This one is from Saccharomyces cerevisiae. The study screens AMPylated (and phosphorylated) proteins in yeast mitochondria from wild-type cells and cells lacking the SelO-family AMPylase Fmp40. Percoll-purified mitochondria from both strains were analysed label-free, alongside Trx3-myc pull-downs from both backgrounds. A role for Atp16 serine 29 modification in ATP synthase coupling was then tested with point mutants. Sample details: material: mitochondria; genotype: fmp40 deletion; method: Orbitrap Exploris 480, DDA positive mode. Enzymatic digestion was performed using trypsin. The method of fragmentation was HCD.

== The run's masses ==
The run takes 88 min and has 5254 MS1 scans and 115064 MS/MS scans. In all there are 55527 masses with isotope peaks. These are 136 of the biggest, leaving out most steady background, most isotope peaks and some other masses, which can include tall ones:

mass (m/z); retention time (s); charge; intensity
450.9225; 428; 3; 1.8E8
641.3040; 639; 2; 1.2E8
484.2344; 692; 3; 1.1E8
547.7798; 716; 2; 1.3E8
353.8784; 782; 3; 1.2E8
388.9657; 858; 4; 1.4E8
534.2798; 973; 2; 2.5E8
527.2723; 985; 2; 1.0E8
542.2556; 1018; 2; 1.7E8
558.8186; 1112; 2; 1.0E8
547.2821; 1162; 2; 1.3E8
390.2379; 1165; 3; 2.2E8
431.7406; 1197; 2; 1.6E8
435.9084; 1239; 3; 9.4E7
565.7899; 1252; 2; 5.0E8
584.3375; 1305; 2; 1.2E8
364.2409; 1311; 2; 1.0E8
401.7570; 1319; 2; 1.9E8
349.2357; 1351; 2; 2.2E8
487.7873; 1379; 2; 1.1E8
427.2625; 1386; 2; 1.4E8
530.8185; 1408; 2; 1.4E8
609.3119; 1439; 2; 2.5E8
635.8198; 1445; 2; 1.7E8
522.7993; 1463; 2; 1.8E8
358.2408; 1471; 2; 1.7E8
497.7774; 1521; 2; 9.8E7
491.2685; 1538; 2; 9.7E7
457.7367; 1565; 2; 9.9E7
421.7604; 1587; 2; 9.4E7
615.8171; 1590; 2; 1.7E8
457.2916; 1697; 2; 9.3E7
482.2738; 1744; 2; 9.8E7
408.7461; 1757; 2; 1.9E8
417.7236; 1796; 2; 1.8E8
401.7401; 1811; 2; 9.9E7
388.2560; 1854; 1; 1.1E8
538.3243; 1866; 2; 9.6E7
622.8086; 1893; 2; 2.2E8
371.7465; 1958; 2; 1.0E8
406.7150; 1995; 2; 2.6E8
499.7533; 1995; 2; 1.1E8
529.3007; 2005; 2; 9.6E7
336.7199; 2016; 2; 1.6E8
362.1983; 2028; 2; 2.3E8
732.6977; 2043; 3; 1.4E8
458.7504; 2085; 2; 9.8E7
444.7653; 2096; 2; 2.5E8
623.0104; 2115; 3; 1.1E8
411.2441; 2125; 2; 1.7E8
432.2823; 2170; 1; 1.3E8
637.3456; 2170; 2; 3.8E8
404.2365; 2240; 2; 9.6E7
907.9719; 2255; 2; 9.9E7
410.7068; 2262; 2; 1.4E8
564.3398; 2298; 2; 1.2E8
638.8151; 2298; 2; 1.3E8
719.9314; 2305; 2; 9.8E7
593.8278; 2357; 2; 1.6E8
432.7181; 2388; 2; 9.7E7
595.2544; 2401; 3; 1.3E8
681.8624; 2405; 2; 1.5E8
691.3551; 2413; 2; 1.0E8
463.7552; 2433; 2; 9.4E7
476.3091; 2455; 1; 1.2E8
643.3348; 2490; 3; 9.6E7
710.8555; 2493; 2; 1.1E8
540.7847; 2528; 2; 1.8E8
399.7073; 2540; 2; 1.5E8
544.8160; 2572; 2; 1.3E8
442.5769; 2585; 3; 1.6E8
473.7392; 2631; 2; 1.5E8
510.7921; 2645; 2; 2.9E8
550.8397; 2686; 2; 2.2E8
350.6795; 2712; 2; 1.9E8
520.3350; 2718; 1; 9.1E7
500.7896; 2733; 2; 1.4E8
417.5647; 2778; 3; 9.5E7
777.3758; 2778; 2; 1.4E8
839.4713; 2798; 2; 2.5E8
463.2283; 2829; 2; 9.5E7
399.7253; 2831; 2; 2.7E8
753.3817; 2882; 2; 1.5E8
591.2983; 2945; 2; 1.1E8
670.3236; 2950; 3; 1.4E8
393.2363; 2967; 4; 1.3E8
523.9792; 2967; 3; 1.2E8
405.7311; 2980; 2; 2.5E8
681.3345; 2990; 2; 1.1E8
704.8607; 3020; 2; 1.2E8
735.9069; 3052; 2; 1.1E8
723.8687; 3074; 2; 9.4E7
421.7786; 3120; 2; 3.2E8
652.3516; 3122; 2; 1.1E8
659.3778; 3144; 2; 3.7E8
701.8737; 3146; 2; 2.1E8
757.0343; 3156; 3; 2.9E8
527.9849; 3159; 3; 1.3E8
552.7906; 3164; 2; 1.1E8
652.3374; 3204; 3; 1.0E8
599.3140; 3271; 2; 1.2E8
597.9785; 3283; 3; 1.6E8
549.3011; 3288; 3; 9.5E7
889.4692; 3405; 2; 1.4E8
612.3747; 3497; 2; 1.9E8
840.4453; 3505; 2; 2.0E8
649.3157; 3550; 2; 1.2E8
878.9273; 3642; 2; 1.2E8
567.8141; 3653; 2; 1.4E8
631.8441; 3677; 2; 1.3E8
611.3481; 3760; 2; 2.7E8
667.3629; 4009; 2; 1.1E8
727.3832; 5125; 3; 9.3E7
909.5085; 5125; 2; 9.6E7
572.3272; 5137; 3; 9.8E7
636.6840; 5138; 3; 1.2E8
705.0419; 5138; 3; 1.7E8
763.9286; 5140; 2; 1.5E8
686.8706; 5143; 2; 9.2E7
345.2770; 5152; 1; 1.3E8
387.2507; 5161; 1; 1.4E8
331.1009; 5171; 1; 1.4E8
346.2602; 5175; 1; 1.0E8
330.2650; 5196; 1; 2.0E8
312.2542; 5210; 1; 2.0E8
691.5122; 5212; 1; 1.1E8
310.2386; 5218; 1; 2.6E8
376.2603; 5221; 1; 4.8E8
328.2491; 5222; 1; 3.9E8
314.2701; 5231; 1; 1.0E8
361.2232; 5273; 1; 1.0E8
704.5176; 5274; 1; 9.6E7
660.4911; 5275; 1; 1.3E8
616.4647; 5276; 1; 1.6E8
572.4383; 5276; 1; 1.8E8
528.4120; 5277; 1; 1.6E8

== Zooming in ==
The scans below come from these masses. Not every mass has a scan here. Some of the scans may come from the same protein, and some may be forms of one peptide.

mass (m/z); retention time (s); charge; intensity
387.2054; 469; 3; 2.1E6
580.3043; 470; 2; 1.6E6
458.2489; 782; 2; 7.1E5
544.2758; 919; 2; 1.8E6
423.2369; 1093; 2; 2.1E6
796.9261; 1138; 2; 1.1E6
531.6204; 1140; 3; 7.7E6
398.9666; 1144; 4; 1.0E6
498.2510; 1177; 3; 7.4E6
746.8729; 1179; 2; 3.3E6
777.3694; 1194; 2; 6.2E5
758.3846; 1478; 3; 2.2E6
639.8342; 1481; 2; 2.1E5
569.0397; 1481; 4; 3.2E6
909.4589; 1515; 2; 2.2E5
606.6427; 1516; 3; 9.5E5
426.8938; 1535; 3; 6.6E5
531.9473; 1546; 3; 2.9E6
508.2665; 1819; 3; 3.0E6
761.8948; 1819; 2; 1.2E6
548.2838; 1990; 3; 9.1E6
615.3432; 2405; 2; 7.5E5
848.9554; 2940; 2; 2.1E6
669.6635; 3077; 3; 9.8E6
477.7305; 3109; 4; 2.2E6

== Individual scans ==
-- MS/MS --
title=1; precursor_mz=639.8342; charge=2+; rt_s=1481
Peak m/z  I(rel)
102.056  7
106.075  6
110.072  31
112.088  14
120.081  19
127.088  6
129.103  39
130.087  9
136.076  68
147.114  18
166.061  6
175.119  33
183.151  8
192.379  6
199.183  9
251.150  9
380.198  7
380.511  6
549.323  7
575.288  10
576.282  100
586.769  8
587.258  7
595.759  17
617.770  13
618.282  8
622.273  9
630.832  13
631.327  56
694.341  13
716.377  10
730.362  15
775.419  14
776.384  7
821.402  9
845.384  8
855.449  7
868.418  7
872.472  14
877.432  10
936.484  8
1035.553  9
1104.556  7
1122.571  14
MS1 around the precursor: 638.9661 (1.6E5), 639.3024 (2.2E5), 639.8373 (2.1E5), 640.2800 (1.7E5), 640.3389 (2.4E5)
Annotation:
102.056 imm E
112.088 imm R-NH3
120.081 imm F
136.076 imm Y
175.119 y1
549.323 y4
630.832 precursor-H2O++
631.327 precursor-NH3++
730.362 b6
775.419 y6
855.449 y7-NH3
872.472 y7
877.432 b7
1104.556 b9
1122.571 y9
Likeliest peptide: RSYPPEFINR
Match probability: 99%

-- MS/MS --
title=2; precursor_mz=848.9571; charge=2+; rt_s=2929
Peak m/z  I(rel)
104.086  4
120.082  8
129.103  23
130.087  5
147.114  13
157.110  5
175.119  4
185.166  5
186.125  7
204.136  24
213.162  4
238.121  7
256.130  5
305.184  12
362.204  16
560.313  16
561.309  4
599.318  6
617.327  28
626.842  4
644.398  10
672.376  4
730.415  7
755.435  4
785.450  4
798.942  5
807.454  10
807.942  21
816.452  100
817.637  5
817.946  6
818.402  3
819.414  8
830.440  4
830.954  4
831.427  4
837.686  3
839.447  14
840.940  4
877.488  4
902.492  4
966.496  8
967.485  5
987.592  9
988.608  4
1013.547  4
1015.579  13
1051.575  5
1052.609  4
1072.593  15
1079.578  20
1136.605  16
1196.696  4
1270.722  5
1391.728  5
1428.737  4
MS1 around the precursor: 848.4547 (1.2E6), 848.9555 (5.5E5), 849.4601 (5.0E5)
Annotation:
120.082 imm F
129.103 y1-H2O
130.087 y1-NH3
147.114 y1
186.125 y2-H2O
204.136 y2
238.121 internal GPT-H2O
256.130 internal GPT
305.184 y3
362.204 y4
560.313 y6
599.318 y7-H2O
617.327 y7
672.376 b6
730.415 y8
816.452 precursor-CH4SO++
819.414 b7
839.447 precursor-H2O++
877.488 y9
902.492 b8-CH4SO
966.496 b8
1015.579 b9-CH4SO
1079.578 b9
1136.605 b10
1391.728 b13
Likeliest peptide: RPIASFM(ox)FLGPTGTGK selected as M+1
Match probability: 99%

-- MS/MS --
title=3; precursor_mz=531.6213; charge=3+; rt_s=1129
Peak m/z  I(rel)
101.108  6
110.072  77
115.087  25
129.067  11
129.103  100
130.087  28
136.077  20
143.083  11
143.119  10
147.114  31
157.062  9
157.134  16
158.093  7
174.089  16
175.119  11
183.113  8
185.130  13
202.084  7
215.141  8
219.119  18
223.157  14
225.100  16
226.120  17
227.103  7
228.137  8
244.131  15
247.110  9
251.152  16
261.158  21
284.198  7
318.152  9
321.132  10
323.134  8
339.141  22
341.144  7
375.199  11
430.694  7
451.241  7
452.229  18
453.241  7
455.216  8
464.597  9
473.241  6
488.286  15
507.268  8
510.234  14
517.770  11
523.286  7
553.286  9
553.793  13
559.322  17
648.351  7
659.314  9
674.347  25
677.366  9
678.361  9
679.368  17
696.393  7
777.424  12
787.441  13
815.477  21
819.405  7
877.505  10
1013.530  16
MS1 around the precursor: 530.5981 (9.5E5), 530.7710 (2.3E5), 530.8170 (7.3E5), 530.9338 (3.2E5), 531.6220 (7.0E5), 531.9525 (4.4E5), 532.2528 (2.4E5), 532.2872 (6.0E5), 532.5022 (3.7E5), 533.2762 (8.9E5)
Annotation:
101.108 imm K
110.072 imm H
129.103 y1-H2O
130.087 y1-NH3
147.114 y1
157.134 internal AL-CO
174.089 a2
185.130 internal AL
202.084 b2
223.157 internal HI-CO
225.100 internal SH
227.103 internal PE
228.137 internal LN
244.131 y2-NH3
251.152 internal HI
261.158 y2
321.132 b3-H2O
339.141 b3
375.199 y3
451.241 b8-H2O++
452.229 b4
455.216 internal PELD
464.597 y12+++
488.286 y4
507.268 y9++
517.770 b9++
553.286 b10++
553.793 b10++ iso1
559.322 y5
674.347 y6
677.366 b6
696.393 y12++
787.441 y7
1013.530 y9
Likeliest peptide: NSHIKPELDALNNK
Match probability: 99%

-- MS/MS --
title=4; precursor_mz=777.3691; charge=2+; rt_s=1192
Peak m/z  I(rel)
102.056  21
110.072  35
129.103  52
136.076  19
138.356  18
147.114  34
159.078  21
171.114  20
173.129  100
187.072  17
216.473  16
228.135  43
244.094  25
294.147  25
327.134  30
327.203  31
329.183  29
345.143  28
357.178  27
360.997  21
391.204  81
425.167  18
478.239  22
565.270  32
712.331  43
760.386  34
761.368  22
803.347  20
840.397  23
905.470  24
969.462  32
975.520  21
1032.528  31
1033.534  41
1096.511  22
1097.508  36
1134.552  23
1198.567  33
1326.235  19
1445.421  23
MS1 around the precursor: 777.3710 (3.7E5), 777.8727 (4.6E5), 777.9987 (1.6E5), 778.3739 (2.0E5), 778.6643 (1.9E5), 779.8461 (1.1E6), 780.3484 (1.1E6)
Annotation:
102.056 imm E
129.103 y1-H2O
147.114 y1
171.114 b2
228.135 b3
244.094 internal GGE
294.147 y2
327.203 y3-CH4SO
329.183 a4
345.143 internal GGET
357.178 b4
391.204 y3
478.239 y4
565.270 y5
712.331 y6
840.397 y7
1096.511 y10
Likeliest peptide: LGGETGAQQFSSPM(ox)K
Match probability: 99%

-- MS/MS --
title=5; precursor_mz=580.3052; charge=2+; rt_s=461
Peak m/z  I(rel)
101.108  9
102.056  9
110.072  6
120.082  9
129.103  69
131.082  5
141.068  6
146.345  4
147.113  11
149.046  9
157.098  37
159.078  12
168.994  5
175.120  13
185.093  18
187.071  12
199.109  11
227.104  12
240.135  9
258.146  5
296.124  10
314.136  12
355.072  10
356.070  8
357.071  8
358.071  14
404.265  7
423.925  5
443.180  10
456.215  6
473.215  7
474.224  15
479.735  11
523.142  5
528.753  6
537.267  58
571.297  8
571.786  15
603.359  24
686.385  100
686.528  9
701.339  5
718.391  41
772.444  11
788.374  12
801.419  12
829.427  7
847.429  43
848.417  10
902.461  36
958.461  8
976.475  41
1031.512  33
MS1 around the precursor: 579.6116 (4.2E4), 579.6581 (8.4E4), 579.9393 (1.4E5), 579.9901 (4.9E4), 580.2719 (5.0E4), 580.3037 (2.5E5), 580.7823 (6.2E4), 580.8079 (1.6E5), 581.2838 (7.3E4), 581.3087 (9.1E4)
Annotation:
101.108 a1
102.056 imm E
175.120 y1
240.135 b2-H2O
258.146 b2
296.124 internal TDP-H2O
314.136 internal TDP
443.180 internal ETDP
456.215 b4-H2O
474.224 b4
571.297 precursor-H2O++
571.786 precursor-NH3++
686.385 y6
801.419 y7
902.461 y8
1031.512 y9
Likeliest peptide: KETDPVSVER
Match probability: 99%

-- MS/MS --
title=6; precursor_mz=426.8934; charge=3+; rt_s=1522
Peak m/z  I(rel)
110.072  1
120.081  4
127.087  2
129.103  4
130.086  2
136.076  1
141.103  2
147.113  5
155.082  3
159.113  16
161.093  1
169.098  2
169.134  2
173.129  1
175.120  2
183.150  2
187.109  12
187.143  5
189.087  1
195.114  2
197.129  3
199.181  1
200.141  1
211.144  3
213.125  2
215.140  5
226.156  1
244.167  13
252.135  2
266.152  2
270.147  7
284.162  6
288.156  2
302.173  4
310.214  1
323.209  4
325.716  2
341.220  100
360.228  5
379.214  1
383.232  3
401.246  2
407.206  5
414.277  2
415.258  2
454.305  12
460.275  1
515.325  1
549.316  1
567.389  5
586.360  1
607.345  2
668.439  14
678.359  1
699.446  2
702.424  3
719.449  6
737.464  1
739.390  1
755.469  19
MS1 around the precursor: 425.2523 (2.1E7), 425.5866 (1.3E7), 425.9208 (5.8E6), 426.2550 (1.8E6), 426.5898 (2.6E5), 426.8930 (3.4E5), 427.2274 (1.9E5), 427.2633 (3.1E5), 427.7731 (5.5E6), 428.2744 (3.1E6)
Annotation:
120.081 imm F
136.076 imm Y
175.120 y1
379.214 a3
407.206 b3
549.316 y4
678.359 y5
Likeliest peptide: RSYPPEFINR
Match probability: 90%

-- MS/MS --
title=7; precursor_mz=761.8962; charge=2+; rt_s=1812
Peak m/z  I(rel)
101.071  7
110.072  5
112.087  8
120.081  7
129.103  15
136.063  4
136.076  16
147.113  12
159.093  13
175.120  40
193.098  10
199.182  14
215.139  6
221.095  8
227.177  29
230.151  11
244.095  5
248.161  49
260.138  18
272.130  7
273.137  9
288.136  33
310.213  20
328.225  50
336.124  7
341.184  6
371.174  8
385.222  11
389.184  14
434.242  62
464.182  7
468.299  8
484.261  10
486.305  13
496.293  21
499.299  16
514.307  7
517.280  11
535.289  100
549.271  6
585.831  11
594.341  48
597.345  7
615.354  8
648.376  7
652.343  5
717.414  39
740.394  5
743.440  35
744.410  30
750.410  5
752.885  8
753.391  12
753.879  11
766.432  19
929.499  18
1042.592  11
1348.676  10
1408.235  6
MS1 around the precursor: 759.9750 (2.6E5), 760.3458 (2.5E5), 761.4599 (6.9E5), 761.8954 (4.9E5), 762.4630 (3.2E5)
Annotation:
101.071 imm Q
112.087 imm R-NH3
136.076 imm Y
175.120 y1
193.098 a2
221.095 b2
336.124 b3
385.222 y3-NH3
464.182 b4
499.299 y4
585.831 y10-NH3++
594.341 y10++
752.885 precursor-H2O++
753.391 precursor-NH3++
766.432 y7-NH3
929.499 y8-NH3
1042.592 y9-NH3
1348.676 b12
Likeliest peptide: GYDQLYGARPLNR
Match probability: 90%

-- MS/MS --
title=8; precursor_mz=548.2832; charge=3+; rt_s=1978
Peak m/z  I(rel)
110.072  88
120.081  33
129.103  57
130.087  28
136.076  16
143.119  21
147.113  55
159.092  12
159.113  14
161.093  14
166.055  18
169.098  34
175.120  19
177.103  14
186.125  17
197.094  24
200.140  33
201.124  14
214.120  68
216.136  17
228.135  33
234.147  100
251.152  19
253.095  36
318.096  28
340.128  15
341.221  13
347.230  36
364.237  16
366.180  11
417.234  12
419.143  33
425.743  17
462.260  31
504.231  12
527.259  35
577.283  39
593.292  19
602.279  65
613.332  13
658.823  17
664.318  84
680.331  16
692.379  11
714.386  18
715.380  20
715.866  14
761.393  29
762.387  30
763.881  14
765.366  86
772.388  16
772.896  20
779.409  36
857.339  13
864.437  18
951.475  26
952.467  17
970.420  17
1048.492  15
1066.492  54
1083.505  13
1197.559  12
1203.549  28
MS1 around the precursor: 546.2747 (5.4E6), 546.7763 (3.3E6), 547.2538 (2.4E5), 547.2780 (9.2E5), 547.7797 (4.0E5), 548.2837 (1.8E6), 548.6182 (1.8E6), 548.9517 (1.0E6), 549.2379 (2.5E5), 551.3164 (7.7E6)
Annotation:
110.072 imm H
129.103 y1-H2O
130.087 y1-NH3
147.113 y1
186.125 a2
197.094 b2-NH3
200.140 internal NL-CO
201.124 internal VT
214.120 b2
216.136 y2-H2O
228.135 internal NL
234.147 y2
251.152 internal LH
253.095 internal HD
318.096 internal SDD
340.128 internal HDS
341.221 internal NLL
347.230 y3
364.237 internal LLH
366.180 internal LHD
419.143 internal TSDD
462.260 y4
577.283 y5
602.279 y11++
658.823 y12++
664.318 y6
692.379 b6
761.393 b7-H2O
762.387 b7-NH3
763.881 y14-NH3++
765.366 y7
772.388 y14++
772.896 y14++ iso1
779.409 b7
864.437 y8
951.475 y9
1048.492 y10-H2O
1066.492 y10
1203.549 y11
Likeliest peptide: VNLLHDSVTSDDISK
Match probability: 99%

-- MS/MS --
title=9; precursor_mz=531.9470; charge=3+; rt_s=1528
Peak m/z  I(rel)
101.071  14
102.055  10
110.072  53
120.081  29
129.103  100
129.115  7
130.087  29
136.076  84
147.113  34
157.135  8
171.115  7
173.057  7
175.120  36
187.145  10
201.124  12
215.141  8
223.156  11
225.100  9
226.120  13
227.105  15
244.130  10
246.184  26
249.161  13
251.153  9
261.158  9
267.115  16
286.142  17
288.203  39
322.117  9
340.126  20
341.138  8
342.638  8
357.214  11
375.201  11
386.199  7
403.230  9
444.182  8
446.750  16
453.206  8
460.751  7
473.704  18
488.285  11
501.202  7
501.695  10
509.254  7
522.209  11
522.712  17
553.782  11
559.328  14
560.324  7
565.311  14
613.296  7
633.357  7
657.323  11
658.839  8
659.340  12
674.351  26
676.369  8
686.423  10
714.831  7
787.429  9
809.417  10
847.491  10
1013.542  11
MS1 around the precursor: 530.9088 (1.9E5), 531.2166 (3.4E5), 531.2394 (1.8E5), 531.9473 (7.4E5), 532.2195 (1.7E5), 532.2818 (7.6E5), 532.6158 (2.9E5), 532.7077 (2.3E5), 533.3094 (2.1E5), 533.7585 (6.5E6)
Relative to scan 3, this peptide measures about 0.98 Da heavier. The peaks in common include that scan's y1, y2, y3, y4, y5, y6, y7 and y9. Moved by the same mass, divided by the ion's charge: scan 3's b3 to 340.126, b4 to 453.206, b10++ to 553.782.
Annotation:
102.055 imm E
110.072 imm H
129.103 y1-H2O
130.087 y1-NH3
147.113 y1
227.105 b4++
244.130 y2-NH3
261.158 y2
322.117 b3-H2O
340.126 b3
375.201 y3
453.206 b4
460.751 b8++
488.285 y4
509.254 b9-H2O++
553.782 b10++
559.328 y5
657.323 y6-NH3
658.839 b12-NH3++
659.340 b12-NH3++ iso1
674.351 y6
787.429 y7
1013.542 y9
Likeliest peptide: N(deam)SHIKPELDALNNK
Match probability: 98%

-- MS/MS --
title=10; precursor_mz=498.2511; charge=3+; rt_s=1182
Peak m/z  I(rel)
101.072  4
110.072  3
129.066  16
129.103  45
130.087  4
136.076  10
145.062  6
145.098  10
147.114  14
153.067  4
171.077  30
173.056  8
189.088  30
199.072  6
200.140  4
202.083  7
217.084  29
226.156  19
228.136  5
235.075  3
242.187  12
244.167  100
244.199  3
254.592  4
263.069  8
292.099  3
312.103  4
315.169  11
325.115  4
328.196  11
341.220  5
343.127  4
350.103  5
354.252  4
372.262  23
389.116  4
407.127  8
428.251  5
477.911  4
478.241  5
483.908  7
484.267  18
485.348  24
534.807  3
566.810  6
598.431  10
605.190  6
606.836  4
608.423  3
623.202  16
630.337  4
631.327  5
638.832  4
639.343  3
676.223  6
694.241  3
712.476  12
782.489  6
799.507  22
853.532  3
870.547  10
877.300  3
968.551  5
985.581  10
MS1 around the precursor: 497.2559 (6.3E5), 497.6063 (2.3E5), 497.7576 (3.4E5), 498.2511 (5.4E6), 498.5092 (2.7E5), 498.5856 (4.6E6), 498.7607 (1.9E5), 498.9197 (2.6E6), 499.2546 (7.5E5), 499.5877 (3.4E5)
Annotation:
129.103 y1-H2O
130.087 y1-NH3
145.062 internal GS
147.114 y1
173.056 internal DG
189.088 a2
199.072 b2-H2O
200.140 internal NI-CO
202.083 internal SN
217.084 b2
226.156 y2-H2O
228.136 internal NI
235.075 internal SM(ox)
242.187 internal LK
244.167 y2
263.069 internal M(ox)D
292.099 internal GSM(ox)
315.169 internal SNI
341.220 internal NIL
343.127 b4-H2O
350.103 internal SM(ox)D
354.252 y3-H2O
372.262 y3
407.127 internal DGSM(ox)
428.251 internal SNIL
485.348 y4
534.807 y10-CH4SO++
566.810 y10++
598.431 y5
605.190 b6-H2O
606.836 y12-CH4SO++
623.202 b6
638.832 y12++
676.223 b7-H2O
694.241 b7
712.476 y6
782.489 y7-NH3
799.507 y7
870.547 y8
877.300 b9-H2O
968.551 y9-NH3
985.581 y9
Likeliest peptide: TDGSM(ox)DASNILKPK
Match probability: 99%

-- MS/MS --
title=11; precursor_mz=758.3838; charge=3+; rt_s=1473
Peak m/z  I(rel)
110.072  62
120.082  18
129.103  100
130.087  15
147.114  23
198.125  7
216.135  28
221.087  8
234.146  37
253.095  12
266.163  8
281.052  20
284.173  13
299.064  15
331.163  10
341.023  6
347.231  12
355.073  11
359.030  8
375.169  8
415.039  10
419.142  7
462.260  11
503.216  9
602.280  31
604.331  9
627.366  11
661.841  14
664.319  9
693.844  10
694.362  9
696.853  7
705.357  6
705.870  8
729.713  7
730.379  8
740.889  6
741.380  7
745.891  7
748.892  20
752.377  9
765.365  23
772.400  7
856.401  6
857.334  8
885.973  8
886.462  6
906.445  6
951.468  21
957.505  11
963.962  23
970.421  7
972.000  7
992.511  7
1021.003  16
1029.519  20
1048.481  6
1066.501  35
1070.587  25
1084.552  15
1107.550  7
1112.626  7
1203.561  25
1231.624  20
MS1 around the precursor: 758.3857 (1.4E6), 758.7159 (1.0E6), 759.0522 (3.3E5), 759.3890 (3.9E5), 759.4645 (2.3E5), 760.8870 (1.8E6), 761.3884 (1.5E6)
Relative to scan 8, the neutral mass is about 630.30 Da heavier. Shared peaks include scan 8's y4, y6, y7, y9, y10, y11, y11++ and y14++.
Annotation:
110.072 imm H
129.103 y1-H2O
130.087 y1-NH3
147.114 y1
198.125 b2-H2O
216.135 b2
234.146 y2
253.095 internal HD
331.163 b3
347.231 y3
419.142 internal TSDD
462.260 y4
503.216 b5
602.280 y11++
604.331 b11++
661.841 b12++
664.319 y6
696.853 b13-NH3++
705.357 b13++
730.379 b7
745.891 b14-H2O++
752.377 precursor-H2O+++
765.365 y7
772.400 y14++
885.973 y16++
906.445 b17++
951.468 y9
957.505 b9
963.962 b18++
972.000 y18++
1021.003 y19-NH3++
1029.519 y19++
1048.481 y10-H2O
1066.501 y10
1070.587 b10
1084.552 y20-H2O++
1203.561 y11
Likeliest peptide: SKDGDKVNLLHDSVTSDDISK
Match probability: 99%

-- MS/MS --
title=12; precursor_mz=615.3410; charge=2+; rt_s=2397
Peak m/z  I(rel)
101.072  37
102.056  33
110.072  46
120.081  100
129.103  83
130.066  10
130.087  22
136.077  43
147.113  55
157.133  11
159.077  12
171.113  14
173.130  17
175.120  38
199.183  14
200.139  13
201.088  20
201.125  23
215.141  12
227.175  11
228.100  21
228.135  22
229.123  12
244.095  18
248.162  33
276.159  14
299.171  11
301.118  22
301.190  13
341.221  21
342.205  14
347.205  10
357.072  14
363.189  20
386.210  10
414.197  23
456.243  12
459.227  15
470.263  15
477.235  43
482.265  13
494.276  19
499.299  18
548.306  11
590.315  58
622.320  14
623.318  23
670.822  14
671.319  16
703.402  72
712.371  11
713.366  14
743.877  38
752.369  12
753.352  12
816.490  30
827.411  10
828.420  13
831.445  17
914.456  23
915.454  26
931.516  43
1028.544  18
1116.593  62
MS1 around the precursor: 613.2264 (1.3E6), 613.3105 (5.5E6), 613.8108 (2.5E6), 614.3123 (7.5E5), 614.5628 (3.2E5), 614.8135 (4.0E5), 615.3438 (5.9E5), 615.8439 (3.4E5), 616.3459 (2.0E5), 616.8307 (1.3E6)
Annotation:
101.072 imm Q
129.103 y1-H2O
130.087 y1-NH3
147.113 y1
171.113 b2
248.162 y2
299.171 b3
301.118 internal GQD
341.221 internal LLN
342.205 internal DIL
363.189 y3
414.197 b4
459.227 y4-H2O
470.263 internal QDIL
477.235 y4
590.315 y5
703.402 y6
816.490 y7
931.516 y8
1116.593 y10
Likeliest peptide: IGQDILLNDTK
Match probability: 99%

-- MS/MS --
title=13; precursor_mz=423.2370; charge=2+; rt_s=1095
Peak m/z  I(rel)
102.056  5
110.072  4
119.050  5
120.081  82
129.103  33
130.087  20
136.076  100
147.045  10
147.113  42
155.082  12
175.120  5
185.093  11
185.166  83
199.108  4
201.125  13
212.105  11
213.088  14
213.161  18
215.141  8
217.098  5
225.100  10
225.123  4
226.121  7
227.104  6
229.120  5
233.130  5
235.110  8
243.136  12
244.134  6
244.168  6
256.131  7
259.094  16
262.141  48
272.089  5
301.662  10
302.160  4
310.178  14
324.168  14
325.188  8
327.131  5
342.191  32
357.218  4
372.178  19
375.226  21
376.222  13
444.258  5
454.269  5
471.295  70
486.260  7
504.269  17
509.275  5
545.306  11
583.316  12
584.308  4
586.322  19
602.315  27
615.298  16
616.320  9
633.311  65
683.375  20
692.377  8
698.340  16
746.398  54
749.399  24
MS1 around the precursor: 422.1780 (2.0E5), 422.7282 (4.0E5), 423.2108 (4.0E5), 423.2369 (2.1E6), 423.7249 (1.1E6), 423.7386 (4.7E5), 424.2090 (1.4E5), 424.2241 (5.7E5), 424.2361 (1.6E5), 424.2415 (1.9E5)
Annotation:
102.056 imm E
129.103 y1-H2O
130.087 y1-NH3
147.113 y1
185.166 a2
213.161 b2
244.134 y2-H2O
262.141 y2
357.218 y3-H2O
372.178 internal LEE
375.226 y3
486.260 y4-H2O
504.269 y4
615.298 y5-H2O
633.311 y5
746.398 y6
Likeliest peptide: VLEEIDK
Match probability: 99%
Looks chimeric with: PGFTAPTR (2+, m/z 423.73): b2 155.082, y1 175.120, y4 444.258, y5 545.306, y6 692.377, y7 749.399

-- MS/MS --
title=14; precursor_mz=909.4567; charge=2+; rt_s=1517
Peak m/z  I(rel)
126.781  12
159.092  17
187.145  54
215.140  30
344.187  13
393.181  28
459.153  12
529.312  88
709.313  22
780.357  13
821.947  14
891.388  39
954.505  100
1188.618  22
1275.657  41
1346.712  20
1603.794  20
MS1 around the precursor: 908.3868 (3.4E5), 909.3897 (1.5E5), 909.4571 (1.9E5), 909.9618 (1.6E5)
Annotation:
187.145 a2
215.140 b2
344.187 b3
393.181 internal ASSF
529.312 y4
954.505 y8
1188.618 y10
1275.657 y11
1346.712 y12
1603.794 y14
Likeliest peptide: TIEQASSFPVNDPERK
Match probability: 90%

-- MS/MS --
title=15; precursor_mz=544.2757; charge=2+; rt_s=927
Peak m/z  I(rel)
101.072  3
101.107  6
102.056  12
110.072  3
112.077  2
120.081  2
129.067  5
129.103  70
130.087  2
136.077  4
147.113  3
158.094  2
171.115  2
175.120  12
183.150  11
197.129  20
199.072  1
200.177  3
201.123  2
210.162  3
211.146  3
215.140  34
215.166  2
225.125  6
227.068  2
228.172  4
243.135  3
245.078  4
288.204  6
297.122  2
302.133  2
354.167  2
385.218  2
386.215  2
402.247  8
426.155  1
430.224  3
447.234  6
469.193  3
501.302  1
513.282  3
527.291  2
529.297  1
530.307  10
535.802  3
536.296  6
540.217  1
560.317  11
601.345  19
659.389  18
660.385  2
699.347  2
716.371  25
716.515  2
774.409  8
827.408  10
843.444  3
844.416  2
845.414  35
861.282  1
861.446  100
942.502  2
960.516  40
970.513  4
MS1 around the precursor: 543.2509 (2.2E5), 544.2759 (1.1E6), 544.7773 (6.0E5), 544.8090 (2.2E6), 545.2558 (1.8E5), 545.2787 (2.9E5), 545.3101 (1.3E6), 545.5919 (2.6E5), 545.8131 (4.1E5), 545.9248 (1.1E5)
Annotation:
101.072 imm Q
102.056 a1
158.094 y1-NH3
175.120 y1
215.140 a2
225.125 b2-H2O
243.135 b2
288.204 y2
354.167 b3-H2O
385.218 y3-NH3
402.247 y3
469.193 b4-H2O
513.282 y4-NH3
530.307 y4
601.345 y5
699.347 y6-NH3
716.371 y6
827.408 y7-H2O
845.414 y7
Likeliest peptide: EIEDAQNIR
Match probability: 99%
Looks chimeric with: KVSDVLNASR (2+, m/z 544.81): b2 228.172, y4 447.234, b5 529.297, y5 560.317, y6 659.389, y7 774.409, y8 861.446, y9 960.516

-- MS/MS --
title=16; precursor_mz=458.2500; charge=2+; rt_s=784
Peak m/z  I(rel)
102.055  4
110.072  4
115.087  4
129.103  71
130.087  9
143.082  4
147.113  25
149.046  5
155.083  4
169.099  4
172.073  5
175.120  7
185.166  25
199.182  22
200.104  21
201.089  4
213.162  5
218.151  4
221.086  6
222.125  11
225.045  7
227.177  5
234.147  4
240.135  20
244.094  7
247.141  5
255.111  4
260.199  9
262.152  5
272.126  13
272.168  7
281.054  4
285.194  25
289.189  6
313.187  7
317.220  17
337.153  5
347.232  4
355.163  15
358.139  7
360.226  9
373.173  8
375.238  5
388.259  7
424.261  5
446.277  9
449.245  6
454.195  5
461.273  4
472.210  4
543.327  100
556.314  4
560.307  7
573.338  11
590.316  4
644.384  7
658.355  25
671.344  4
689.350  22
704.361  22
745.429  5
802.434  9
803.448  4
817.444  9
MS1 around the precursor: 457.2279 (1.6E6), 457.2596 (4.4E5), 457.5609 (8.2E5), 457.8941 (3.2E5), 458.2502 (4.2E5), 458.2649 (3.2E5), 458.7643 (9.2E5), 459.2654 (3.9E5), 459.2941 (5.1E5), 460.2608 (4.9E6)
Annotation:
102.055 a1
175.120 y1
240.135 b2-H2O
262.152 y2
272.168 y5++
355.163 b3-H2O
373.173 b3
375.238 y3
446.277 y4
449.245 precursor-H2O++
543.327 y5
658.355 y6
Likeliest peptide: EKDPALSR
Match probability: 99%

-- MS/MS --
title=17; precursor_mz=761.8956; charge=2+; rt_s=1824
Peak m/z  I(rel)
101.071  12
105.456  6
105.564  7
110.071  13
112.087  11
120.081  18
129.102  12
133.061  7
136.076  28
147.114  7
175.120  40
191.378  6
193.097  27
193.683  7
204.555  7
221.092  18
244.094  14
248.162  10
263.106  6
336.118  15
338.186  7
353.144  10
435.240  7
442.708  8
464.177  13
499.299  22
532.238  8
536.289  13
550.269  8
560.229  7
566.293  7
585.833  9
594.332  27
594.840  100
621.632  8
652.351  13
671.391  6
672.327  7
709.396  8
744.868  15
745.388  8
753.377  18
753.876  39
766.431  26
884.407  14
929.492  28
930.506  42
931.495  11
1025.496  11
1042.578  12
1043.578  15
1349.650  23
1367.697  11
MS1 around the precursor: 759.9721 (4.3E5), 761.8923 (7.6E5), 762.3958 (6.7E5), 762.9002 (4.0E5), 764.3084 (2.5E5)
The same precursor as scan 7 and at about the same time. The peaks in common include scan 7's b2, b3, b4, y1, y4 and y10++.
Annotation:
101.071 imm Q
112.087 imm R-NH3
136.076 imm Y
175.120 y1
193.097 a2
221.092 b2
336.118 b3
464.177 b4
499.299 y4
560.229 b5-NH3
594.332 y10++
753.377 precursor-NH3++
766.431 y7-NH3
929.492 y8-NH3
1042.578 y9-NH3
1043.578 y9-NH3 iso1
Likeliest peptide: GYDQLYGARPLNR
Match probability: 90%

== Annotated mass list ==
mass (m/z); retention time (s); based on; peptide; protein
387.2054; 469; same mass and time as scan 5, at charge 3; KETDPVSVER; HSP78
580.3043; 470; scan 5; KETDPVSVER; HSP78
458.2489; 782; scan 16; EKDPALSR; HSP78
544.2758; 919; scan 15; EIEDAQNIR; NDE2
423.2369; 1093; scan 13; VLEEIDK; HSP78
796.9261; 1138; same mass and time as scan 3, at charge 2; NSHIKPELDALNNK; OXA1
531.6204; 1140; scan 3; NSHIKPELDALNNK; OXA1
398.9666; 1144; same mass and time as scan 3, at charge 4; NSHIKPELDALNNK; OXA1
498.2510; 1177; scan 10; TDGSM(ox)DASNILKPK; HSP78
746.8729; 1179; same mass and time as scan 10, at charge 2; TDGSM(ox)DASNILKPK; HSP78
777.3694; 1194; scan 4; LGGETGAQQFSSPM(ox)K; OXA1
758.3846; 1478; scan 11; SKDGDKVNLLHDSVTSDDISK; HSP78
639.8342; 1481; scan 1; RSYPPEFINR; HSP78
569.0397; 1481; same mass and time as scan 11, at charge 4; SKDGDKVNLLHDSVTSDDISK; HSP78
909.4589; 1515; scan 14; TIEQASSFPVNDPERK; NDE2
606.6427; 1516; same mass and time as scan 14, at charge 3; TIEQASSFPVNDPERK; NDE2
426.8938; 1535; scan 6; RSYPPEFINR; HSP78
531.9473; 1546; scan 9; N(deam)SHIKPELDALNNK; OXA1
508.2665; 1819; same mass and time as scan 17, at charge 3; GYDQLYGARPLNR; HSP78
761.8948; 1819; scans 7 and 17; GYDQLYGARPLNR; HSP78
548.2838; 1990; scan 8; VNLLHDSVTSDDISK; HSP78
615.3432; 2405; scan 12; IGQDILLNDTK; HSP78
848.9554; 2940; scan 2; RPIASFM(ox)FLGPTGTGK selected as M+1; HSP78
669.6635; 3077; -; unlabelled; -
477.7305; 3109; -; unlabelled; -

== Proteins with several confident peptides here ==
- Scans 1, 2, 5, 6, 7, 8, 10, 11, 12, 13, 16 and 17: 10 peptides of Heat shock protein 78, mitochondrial (HSP78, P33416). These scans cover residues 199-205, 226-239, 259-266, 366-375, 454-474, 532-547, 656-666, 687-696 and 747-759 of its 811 residues.
- Scans 3, 4 and 9: 2 peptides of Mitochondrial inner membrane protein OXA1 (OXA1, P39952). These scans cover residues 157-170 and 263-277 of its 402 residues.
- Scans 14 and 15: 2 peptides of External NADH-ubiquinone oxidoreductase 2, mitochondrial (NDE2, Q07500). These scans cover residues 228-236 and 242-257 of its 545 residues.